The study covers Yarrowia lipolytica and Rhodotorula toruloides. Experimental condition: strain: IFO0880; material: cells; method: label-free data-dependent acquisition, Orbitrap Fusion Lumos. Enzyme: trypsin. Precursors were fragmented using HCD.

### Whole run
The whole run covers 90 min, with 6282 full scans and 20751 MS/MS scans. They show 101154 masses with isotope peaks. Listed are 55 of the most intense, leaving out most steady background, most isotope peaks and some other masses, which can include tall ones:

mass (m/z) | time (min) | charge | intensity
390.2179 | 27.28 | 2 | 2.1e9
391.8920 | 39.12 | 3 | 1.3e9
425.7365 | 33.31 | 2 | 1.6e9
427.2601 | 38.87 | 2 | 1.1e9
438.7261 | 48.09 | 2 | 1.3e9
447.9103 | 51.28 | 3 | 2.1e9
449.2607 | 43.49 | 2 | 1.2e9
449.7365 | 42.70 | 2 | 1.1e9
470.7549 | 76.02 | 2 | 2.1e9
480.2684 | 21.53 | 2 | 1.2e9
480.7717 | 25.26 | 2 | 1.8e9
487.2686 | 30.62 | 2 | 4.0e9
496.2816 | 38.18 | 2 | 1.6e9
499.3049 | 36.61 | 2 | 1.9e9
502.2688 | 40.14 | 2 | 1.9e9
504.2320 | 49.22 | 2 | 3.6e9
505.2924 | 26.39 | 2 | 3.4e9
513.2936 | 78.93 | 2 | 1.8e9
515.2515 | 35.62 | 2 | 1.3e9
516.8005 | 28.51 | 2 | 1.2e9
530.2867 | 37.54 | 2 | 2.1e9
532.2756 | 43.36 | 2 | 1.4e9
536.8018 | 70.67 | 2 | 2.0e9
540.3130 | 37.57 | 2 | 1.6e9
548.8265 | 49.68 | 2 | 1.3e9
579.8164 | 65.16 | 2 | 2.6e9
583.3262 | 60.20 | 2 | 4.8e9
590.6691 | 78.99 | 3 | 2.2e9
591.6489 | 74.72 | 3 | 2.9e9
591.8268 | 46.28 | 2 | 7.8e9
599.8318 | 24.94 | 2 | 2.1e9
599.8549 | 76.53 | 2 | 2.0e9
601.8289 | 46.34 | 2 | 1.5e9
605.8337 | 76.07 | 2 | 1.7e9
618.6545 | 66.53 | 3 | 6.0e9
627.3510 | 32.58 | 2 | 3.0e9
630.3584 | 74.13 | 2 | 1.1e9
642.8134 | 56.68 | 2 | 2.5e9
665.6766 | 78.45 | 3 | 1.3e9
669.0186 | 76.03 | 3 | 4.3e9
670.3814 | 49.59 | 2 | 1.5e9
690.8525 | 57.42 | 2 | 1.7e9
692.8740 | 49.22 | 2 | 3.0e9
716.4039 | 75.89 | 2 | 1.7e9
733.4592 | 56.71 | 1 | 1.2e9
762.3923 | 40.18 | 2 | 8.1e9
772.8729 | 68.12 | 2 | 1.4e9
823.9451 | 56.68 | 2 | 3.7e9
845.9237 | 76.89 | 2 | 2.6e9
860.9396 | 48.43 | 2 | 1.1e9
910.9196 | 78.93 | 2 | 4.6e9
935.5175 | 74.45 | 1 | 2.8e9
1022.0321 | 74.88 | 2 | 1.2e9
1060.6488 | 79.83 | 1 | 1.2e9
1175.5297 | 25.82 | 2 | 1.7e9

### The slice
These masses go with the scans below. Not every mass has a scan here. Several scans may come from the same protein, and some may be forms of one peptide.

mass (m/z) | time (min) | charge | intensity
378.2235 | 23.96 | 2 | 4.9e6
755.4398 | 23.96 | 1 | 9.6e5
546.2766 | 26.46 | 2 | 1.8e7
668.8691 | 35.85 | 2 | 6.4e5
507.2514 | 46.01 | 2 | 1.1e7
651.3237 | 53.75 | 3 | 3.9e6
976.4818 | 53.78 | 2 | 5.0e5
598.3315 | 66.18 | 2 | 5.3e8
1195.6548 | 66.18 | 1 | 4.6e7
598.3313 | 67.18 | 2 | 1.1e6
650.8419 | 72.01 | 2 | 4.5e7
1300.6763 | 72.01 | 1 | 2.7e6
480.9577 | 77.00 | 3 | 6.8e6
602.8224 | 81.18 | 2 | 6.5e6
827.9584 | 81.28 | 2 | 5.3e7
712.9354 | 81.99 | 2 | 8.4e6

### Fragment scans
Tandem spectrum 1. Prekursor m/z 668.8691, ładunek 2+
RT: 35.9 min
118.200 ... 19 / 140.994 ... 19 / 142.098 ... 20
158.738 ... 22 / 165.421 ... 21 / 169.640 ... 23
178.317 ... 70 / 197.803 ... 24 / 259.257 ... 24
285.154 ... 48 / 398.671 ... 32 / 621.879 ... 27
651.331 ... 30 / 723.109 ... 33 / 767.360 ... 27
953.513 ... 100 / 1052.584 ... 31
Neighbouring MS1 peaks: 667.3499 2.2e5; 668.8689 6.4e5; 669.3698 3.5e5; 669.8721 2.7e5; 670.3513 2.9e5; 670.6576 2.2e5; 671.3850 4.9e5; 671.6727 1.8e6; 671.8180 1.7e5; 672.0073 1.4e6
Sequence: VGQVTDAQIIHR
How sure: low
Fragment assignments: 953.513 = y8, 1052.584 = y9 +V, 285.154 = b3 +VGQ

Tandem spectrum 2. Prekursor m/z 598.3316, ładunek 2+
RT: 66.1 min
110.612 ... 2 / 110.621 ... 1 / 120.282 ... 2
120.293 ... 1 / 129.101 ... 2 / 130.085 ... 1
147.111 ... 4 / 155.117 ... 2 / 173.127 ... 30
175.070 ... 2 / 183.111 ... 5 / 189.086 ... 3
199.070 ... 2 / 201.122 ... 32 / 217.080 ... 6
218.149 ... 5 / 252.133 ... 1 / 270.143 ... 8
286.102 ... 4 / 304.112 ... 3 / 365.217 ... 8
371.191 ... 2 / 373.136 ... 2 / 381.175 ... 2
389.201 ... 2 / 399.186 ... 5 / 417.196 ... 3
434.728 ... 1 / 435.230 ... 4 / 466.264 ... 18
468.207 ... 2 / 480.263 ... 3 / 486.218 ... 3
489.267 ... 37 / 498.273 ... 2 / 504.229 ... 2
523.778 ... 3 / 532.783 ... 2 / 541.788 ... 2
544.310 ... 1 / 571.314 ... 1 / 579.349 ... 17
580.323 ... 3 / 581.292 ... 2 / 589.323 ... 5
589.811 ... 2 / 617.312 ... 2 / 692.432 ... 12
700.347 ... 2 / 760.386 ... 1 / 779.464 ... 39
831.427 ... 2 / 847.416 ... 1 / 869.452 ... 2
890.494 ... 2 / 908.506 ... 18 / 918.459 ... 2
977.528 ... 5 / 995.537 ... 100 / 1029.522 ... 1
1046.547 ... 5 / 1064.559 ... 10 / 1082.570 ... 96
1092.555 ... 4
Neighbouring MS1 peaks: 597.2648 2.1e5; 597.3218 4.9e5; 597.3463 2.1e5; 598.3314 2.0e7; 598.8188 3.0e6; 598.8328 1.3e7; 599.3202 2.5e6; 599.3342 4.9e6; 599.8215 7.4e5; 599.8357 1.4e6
Sequence: ISSESLLTFAK
How sure: very high
Fragment assignments: 147.111 = y1 +K, 218.149 = y2 +A, 365.217 = y3 +F, 466.264 = y4 +T, 579.349 = y5 +L, 692.432 = y6 +L, 779.464 = y7 +S, 908.506 = y8 +E, 995.537 = y9 +S, 498.273 = y9^2, 1082.570 = y10 +S, 541.788 = y10^2, 201.122 = b2 +IS, 417.196 = b4 +SE, 504.229 = b5 +S, 617.312 = b6 +L, 129.101 = y1-H2O, 130.085 = y1-NH3, 890.494 = y8-H2O, 977.528 = y9-H2O, 489.267 = y9-H2O^2, 1064.559 = y10-H2O, 532.783 = y10-H2O^2, 183.111 = b2-H2O, 270.143 = b3-H2O, 399.186 = b4-H2O, 486.218 = b5-H2O, 173.127 = a2, 389.201 = a4, 589.323 = precursor-H2O^2, 589.811 = precursor-NH3^2, 175.070 = internal SS, 189.086 = internal SE-CO, 199.070 = internal SE-H2O, 217.080 = internal SE, 286.102 = internal SSE-H2O, 304.112 = internal SSE

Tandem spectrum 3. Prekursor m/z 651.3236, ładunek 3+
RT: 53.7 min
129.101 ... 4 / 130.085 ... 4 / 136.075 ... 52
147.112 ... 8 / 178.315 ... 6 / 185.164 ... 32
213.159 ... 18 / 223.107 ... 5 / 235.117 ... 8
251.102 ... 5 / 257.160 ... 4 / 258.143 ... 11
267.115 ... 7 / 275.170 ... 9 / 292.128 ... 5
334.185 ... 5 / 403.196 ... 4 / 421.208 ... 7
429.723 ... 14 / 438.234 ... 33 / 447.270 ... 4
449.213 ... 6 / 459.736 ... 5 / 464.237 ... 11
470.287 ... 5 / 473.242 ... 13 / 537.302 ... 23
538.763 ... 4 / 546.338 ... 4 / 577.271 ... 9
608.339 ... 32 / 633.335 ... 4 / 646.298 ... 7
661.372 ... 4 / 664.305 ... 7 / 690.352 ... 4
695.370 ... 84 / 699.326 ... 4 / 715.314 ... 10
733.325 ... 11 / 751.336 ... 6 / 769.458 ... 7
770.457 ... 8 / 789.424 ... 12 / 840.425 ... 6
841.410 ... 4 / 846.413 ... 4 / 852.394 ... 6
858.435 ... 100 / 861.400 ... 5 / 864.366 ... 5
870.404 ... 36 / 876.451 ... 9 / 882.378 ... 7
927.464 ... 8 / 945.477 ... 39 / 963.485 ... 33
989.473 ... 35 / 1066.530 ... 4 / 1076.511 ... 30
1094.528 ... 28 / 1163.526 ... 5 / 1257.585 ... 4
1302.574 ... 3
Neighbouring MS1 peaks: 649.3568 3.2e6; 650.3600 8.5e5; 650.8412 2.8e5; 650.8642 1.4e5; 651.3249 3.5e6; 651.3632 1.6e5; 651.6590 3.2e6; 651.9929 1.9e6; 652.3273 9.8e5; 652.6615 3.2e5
Sequence: VLPHVDQSSMYSAVYQK
How sure: very high
Fragment assignments: 147.112 = y1 +K, 275.170 = y2 +Q, 438.234 = y3 +Y, 537.302 = y4 +V, 608.339 = y5 +A, 695.370 = y6 +S, 858.435 = y7 +Y, 429.723 = y7^2, 989.473 = y8 +M, 1076.511 = y9 +S, 1163.526 = y10 +S, 646.298 = y11^2 +Q, 870.404 = y15^2, 213.159 = b2 +VL, 447.270 = b4 +PH, 546.338 = b5 +V, 661.372 = b6 +D, 789.424 = b7 +Q, 876.451 = b8 +S, 963.485 = b9 +S, 1094.528 = b10 +M, 1257.585 = b11 +Y, 129.101 = y1-H2O, 130.085 = y1-NH3, 257.160 = y2-H2O, 258.143 = y2-NH3, 421.208 = y3-NH3, 840.425 = y7-H2O, 841.410 = y7-NH3, 861.400 = y15-H2O^2, 945.477 = b9-H2O, 473.242 = b9-H2O^2, 664.305 = b12-NH3^2, 699.326 = b13-H2O^2, 185.164 = a2, 1066.530 = a10, 223.107 = internal YS-CO, 235.117 = internal PH, 251.102 = internal YS, 292.128 = internal YQ, 334.185 = internal PHV, 449.213 = internal PHVD, 577.271 = internal PHVDQ, 136.075 = imm Y

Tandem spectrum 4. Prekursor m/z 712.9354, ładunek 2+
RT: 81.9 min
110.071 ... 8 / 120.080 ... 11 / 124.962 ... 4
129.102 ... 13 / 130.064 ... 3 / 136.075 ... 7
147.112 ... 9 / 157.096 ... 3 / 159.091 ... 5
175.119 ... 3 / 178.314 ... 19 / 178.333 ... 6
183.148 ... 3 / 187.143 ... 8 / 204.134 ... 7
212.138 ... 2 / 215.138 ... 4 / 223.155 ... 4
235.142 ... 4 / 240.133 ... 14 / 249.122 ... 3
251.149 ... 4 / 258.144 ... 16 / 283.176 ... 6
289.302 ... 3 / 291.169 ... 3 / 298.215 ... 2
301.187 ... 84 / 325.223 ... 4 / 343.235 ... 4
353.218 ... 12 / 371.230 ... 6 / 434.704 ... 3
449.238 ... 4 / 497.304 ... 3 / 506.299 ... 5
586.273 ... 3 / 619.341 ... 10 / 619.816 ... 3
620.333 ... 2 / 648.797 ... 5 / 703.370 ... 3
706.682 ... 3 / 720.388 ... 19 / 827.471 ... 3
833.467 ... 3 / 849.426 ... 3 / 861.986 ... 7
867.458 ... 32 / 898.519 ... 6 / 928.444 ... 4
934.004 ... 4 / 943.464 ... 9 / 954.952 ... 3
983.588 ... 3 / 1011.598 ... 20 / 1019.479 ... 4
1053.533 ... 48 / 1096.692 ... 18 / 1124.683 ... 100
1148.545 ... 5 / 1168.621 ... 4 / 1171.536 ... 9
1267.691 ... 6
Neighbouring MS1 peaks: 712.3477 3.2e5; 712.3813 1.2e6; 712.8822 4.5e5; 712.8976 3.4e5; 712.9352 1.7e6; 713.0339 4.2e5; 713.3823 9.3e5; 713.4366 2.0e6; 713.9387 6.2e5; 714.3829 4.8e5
Sequence: SMRPLLLSLIPGK
How sure: moderate
Fragment assignments: 147.112 = y1 +K, 204.134 = y2 +G, 301.187 = y3 +P, 898.519 = b8, 1011.598 = b9 +L, 506.299 = b9^2, 1124.683 = b10 +I, 129.102 = y1-H2O, 283.176 = y3-H2O, 497.304 = b9-H2O^2, 1096.692 = a10

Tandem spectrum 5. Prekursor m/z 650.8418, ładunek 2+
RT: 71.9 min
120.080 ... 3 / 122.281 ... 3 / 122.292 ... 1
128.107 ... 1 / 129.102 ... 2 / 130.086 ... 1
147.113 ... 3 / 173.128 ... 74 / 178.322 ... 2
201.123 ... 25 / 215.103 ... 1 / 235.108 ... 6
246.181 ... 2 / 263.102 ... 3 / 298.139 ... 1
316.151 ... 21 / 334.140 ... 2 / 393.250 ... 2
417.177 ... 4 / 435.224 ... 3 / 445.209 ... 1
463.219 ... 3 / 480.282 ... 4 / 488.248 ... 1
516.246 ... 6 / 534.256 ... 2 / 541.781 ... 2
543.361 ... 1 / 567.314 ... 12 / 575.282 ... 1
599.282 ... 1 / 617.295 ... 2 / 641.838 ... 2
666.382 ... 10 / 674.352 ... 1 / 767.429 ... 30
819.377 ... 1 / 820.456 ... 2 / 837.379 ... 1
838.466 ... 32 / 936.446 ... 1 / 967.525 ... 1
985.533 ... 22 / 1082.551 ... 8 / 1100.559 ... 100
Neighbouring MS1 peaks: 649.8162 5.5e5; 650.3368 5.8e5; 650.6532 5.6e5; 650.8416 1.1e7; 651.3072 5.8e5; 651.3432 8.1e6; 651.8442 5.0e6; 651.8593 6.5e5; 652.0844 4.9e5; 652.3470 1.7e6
Sequence: TVDFATVSSFVK
How sure: very high
Fragment assignments: 147.113 = y1 +K, 246.181 = y2 +V, 393.250 = y3 +F, 480.282 = y4 +S, 567.314 = y5 +S, 666.382 = y6 +V, 767.429 = y7 +T, 838.466 = y8 +A, 985.533 = y9 +F, 1100.559 = y10 +D, 201.123 = b2 +TV, 316.151 = b3 +D, 463.219 = b4 +F, 534.256 = b5 +A, 129.102 = y1-H2O, 130.086 = y1-NH3, 820.456 = y8-H2O, 967.525 = y9-H2O, 1082.551 = y10-H2O, 541.781 = y10-H2O^2, 298.139 = b3-H2O, 445.209 = b4-H2O, 516.246 = b5-H2O, 617.295 = b6-H2O, 173.128 = a2, 435.224 = a4, 641.838 = precursor-H2O^2, 215.103 = internal VD, 235.108 = internal SF, 263.102 = internal DF, 334.140 = internal DFA, 120.080 = imm F

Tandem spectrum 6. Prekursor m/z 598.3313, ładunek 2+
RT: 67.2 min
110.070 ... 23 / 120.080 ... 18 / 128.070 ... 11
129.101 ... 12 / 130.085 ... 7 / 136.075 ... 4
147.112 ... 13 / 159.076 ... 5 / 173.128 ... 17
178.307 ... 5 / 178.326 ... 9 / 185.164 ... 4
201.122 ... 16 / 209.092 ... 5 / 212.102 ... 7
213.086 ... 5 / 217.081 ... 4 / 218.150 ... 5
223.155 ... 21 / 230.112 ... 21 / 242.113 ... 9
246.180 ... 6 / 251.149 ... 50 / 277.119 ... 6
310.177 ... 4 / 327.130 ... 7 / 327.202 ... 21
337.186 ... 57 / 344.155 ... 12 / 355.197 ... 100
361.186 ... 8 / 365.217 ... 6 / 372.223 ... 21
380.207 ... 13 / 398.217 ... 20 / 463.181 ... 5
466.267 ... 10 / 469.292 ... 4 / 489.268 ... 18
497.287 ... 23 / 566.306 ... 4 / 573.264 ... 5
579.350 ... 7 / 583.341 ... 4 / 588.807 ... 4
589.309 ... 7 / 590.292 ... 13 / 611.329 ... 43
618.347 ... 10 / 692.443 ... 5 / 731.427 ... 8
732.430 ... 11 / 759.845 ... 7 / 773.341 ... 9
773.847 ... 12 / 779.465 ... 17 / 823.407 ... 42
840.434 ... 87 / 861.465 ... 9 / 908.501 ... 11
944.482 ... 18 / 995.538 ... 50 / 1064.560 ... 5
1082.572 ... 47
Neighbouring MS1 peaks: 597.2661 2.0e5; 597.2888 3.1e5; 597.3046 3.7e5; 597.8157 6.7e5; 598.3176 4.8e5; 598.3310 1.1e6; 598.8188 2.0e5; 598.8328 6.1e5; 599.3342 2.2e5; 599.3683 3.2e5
Same precursor as scan 2. The peaks in common include scan 2's y3, y4, y5, y6, y7, y8, y9 and y10.
Sequence: ISSESLLTFAK
How sure: very high
Fragment assignments: 147.112 = y1 +K, 218.150 = y2 +A, 365.217 = y3 +F, 466.267 = y4 +T, 579.350 = y5 +L, 692.443 = y6 +L, 779.465 = y7 +S, 908.501 = y8 +E, 995.538 = y9 +S, 1082.572 = y10 +S, 201.122 = b2 +IS, 129.101 = y1-H2O, 130.085 = y1-NH3, 489.268 = y9-H2O^2, 1064.560 = y10-H2O, 173.128 = a2, 120.080 = imm F

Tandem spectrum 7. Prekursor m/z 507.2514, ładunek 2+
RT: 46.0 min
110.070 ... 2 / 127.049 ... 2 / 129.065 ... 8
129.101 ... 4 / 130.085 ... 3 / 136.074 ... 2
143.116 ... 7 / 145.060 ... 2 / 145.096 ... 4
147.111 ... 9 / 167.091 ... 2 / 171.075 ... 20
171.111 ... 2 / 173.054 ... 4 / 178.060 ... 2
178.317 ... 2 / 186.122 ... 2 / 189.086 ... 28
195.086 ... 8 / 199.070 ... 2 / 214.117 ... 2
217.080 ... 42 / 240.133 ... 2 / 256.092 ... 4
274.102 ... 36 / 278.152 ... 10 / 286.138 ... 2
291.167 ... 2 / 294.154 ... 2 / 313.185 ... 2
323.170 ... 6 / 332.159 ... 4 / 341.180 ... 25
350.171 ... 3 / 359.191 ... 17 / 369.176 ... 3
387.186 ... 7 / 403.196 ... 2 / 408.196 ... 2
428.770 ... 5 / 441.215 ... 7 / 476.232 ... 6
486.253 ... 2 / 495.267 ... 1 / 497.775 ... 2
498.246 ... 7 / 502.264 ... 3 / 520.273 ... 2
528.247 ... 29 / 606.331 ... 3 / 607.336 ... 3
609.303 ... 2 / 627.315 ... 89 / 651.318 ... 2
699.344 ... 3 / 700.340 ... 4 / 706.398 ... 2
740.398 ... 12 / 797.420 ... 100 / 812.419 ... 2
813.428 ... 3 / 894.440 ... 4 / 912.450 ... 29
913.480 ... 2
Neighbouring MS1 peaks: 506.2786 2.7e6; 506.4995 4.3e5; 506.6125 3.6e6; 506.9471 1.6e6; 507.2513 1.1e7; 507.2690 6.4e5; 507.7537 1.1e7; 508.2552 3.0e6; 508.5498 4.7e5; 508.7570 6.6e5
Sequence: TDGIVSYMK
How sure: very high
Fragment assignments: 147.111 = y1 +K, 278.152 = y2 +M, 441.215 = y3 +Y, 528.247 = y4 +S, 627.315 = y5 +V, 740.398 = y6 +I, 797.420 = y7 +G, 912.450 = y8 +D, 217.080 = b2 +TD, 274.102 = b3 +G, 387.186 = b4 +I, 486.253 = b5 +V, 129.101 = y1-H2O, 130.085 = y1-NH3, 609.303 = y5-H2O, 894.440 = y8-H2O, 199.070 = b2-H2O, 256.092 = b3-H2O, 369.176 = b4-H2O, 189.086 = a2, 359.191 = a4, 498.246 = precursor-H2O^2, 143.116 = internal GI-CO, 145.060 = internal DG-CO, 171.111 = internal GI, 173.054 = internal DG, 286.138 = internal DGI, 332.159 = internal VSY-H2O, 350.171 = internal VSY, 136.074 = imm Y
Apparently also in the isolation window: GHVNVVVIGHVDSGK/3 at m/z 506.28, with 195.086 = b2, 291.167 = y3, 294.154 = b3, 408.196 = b4, 606.331 = b6, 699.344 = y7, 812.419 = y8

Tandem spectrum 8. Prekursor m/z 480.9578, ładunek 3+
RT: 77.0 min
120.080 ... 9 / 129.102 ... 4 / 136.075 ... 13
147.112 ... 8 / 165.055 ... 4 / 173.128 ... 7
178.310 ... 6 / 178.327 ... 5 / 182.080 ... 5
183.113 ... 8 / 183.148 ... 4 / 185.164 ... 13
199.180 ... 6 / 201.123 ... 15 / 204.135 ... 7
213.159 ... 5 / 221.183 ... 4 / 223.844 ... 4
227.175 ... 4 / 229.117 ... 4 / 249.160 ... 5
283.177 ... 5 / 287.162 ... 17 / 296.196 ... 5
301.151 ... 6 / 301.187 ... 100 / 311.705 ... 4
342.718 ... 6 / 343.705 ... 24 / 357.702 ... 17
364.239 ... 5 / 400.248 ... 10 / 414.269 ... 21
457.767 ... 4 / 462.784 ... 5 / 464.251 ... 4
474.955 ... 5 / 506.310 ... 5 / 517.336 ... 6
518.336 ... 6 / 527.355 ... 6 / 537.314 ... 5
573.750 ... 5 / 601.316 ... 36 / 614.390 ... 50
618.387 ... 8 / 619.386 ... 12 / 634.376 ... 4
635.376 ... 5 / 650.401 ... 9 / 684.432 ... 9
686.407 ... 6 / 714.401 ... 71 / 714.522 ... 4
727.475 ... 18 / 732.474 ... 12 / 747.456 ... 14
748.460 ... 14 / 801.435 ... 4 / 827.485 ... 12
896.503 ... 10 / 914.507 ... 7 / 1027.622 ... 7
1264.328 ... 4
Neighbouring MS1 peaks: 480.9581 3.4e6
Sequence: SM(ox)RPLLLSLIPGK
How sure: very high
Fragment assignments: 147.112 = y1 +K, 204.135 = y2 +G, 301.187 = y3 +P, 414.269 = y4 +I, 527.355 = y5 +L, 614.390 = y6 +S, 727.475 = y7 +L, 364.239 = y7^2, 601.316 = b5, 714.401 = b6 +L, 357.702 = b6^2, 827.485 = b7 +L, 914.507 = b8 +S, 457.767 = b8^2, 129.102 = y1-H2O, 283.177 = y3-H2O, 517.336 = y10-NH3^2, 537.314 = b5-CH4SO, 650.401 = b6-CH4SO, 896.503 = b8-H2O, 686.407 = a6, 474.955 = precursor-H2O^3, 173.128 = internal LS-CO, 183.113 = internal LS-H2O, 199.180 = internal LL-CO, 201.123 = internal LS, 227.175 = internal LL

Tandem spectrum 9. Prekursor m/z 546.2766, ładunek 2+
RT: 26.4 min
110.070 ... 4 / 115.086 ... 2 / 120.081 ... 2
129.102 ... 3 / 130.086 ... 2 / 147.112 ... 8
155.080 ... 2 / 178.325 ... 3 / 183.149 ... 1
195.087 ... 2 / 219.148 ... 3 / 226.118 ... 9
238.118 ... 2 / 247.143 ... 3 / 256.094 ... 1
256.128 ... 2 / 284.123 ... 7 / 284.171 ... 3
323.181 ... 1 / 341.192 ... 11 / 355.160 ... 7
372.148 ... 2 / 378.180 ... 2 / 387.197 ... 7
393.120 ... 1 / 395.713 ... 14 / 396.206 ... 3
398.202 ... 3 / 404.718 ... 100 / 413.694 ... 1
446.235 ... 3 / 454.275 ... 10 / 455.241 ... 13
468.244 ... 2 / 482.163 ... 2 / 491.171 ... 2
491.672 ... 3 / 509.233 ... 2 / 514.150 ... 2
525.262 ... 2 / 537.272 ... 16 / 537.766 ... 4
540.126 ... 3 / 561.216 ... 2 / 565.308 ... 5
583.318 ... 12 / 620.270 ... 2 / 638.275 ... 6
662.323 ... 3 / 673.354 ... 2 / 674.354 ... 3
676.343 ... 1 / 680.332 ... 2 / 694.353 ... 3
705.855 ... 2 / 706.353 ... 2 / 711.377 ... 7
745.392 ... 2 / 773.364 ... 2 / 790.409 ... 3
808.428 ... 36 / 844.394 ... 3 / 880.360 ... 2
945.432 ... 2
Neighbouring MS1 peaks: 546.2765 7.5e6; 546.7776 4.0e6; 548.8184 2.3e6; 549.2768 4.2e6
Sequence: (pyro)-QATPQELGHK
How sure: very high
Fragment assignments: 147.112 = y1 +K, 284.171 = y2 +H, 341.192 = y3 +G, 454.275 = y4 +L, 583.318 = y5 +E, 711.377 = y6 +Q, 808.428 = y7 +P, 404.718 = y7^2, 455.241 = y8^2 +T, 284.123 = b3 +(pyro)-QAT, 509.233 = b5 +PQ, 638.275 = b6 +E, 945.432 = b9 +LGH, 129.102 = y1-H2O, 130.086 = y1-NH3, 323.181 = y3-H2O, 565.308 = y5-H2O, 694.353 = y6-NH3, 395.713 = y7-H2O^2, 396.206 = y7-NH3^2, 446.235 = y8-H2O^2, 620.270 = b6-H2O, 155.080 = a2, 256.128 = a3, 537.272 = precursor-H2O^2, 537.766 = precursor-NH3^2, 195.087 = internal GH, 226.118 = internal PQ, 355.160 = internal PQE, 398.202 = internal ATPQ, 468.244 = internal PQEL, 525.262 = internal PQELG, 662.323 = internal PQELGH, 110.070 = imm H

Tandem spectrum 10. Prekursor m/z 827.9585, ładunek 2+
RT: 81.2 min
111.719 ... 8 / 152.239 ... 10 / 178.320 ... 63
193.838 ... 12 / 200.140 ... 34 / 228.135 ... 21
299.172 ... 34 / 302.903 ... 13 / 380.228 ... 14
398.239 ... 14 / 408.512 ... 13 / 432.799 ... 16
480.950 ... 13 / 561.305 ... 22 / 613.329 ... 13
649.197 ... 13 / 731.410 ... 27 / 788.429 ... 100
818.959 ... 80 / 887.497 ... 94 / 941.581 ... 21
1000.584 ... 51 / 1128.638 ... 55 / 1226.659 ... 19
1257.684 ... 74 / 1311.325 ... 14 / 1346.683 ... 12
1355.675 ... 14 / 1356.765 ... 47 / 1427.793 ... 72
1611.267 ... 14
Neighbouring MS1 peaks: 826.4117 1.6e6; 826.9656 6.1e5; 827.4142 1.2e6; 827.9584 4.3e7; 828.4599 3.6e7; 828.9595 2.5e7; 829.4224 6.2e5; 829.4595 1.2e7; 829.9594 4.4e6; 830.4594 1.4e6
Sequence: QVAVEQLVGGLSEGLR
How sure: very high
Fragment assignments: 561.305 = y5, 731.410 = y7 +GL, 788.429 = y8 +G, 887.497 = y9 +V, 1000.584 = y10 +L, 1128.638 = y11 +Q, 1257.684 = y12 +E, 1356.765 = y13 +V, 1427.793 = y14 +A, 228.135 = b2 +QV, 299.172 = b3 +A, 398.239 = b4 +V, 380.228 = b4-H2O, 200.140 = a2, 818.959 = precursor-H2O^2

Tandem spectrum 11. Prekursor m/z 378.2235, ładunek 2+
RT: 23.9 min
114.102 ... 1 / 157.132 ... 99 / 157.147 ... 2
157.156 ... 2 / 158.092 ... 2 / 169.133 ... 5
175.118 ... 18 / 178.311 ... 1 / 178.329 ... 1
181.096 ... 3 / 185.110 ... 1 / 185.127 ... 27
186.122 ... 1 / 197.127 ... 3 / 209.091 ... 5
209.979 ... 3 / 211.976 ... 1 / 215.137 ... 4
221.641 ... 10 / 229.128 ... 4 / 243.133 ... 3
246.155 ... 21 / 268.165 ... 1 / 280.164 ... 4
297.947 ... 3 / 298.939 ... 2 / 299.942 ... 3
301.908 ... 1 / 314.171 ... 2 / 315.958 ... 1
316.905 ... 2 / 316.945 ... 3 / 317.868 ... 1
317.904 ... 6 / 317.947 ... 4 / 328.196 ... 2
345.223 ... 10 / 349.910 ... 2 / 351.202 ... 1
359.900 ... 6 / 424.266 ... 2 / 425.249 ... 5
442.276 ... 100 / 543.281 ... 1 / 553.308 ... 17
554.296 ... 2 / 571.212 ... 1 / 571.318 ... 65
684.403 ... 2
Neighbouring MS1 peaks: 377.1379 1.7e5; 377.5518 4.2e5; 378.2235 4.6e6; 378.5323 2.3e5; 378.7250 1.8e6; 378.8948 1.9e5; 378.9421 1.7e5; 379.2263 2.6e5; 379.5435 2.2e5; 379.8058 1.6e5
Sequence: AIEPVAR
How sure: very high
Fragment assignments: 175.118 = y1 +R, 246.155 = y2 +A, 345.223 = y3 +V, 442.276 = y4 +P, 221.641 = y4^2, 571.318 = y5 +E, 684.403 = y6 +I, 185.127 = b2 +AI, 314.171 = b3 +E, 158.092 = y1-NH3, 229.128 = y2-NH3, 328.196 = y3-NH3, 424.266 = y4-H2O, 425.249 = y4-NH3, 553.308 = y5-H2O, 554.296 = y5-NH3, 157.132 = a2, 169.133 = internal PV-CO, 197.127 = internal PV, 215.137 = internal IE-CO, 243.133 = internal IE, 268.165 = internal PVA

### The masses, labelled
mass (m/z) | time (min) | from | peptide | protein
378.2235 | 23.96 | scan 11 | AIEPVAR | Protein disulfide-isomerase (A0A0K3CT26)
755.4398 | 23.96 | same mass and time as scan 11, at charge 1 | AIEPVAR | Protein disulfide-isomerase (A0A0K3CT26)
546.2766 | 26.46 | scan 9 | (pyro)-QATPQELGHK | FGENESH: predicted gene_12.179 protein (A0A0K3CMF4)
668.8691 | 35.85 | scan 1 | VGQVTDAQIIHR (uncertain) | FGENESH: predicted gene_12.179 protein (A0A0K3CMF4), if the peptide is right
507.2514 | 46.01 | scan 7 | TDGIVSYMK | Protein disulfide-isomerase (A0A0K3CT26)
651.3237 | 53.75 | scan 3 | VLPHVDQSSMYSAVYQK | Putative glycerol-3-phosphate O-acyltransferase (A0A0K3CHG4)
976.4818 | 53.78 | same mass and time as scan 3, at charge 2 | VLPHVDQSSMYSAVYQK | Putative glycerol-3-phosphate O-acyltransferase (A0A0K3CHG4)
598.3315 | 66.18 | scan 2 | ISSESLLTFAK | Protein disulfide-isomerase (A0A0K3CT26)
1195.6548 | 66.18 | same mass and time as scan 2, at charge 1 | ISSESLLTFAK | Protein disulfide-isomerase (A0A0K3CT26)
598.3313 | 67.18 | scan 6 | ISSESLLTFAK | Protein disulfide-isomerase (A0A0K3CT26)
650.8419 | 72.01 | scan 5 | TVDFATVSSFVK | Protein disulfide-isomerase (A0A0K3CT26)
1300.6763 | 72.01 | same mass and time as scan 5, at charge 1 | TVDFATVSSFVK | Protein disulfide-isomerase (A0A0K3CT26)
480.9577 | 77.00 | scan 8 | SM(ox)RPLLLSLIPGK | Putative glycerol-3-phosphate O-acyltransferase (A0A0K3CHG4)
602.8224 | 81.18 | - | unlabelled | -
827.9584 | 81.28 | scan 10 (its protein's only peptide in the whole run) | QVAVEQLVGGLSEGLR | BY PROTMAP: gi|472583685|gb|EMS21309.1| glutamyl-trna synthetase [Rhodosporidium toruloides NP11] gi|647403271|emb|CDR49413.1| RHTO0S26e01222g1_1 [Rhodosporidium toruloides] (A0A0K3C9V1) (rests on one peptide)
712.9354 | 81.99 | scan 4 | SMRPLLLSLIPGK (uncertain) | Putative glycerol-3-phosphate O-acyltransferase (A0A0K3CHG4), if the peptide is right

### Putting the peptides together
- Scans 2, 5, 6, 7 and 11: 4 peptides of Protein disulfide-isomerase (FGENESH: predicted gene_13.52, A0A0K3CT26). These scans cover residues 165-173, 263-273, 316-322 and 373-384 of its 795 residues.
- Scans 3 and 8: 2 peptides of Putative glycerol-3-phosphate O-acyltransferase (FGENESH: predicted gene_7.308, A0A0K3CHG4). These scans cover residues 358-374 and 691-703 of its 906 residues. Scan 4 may belong here too.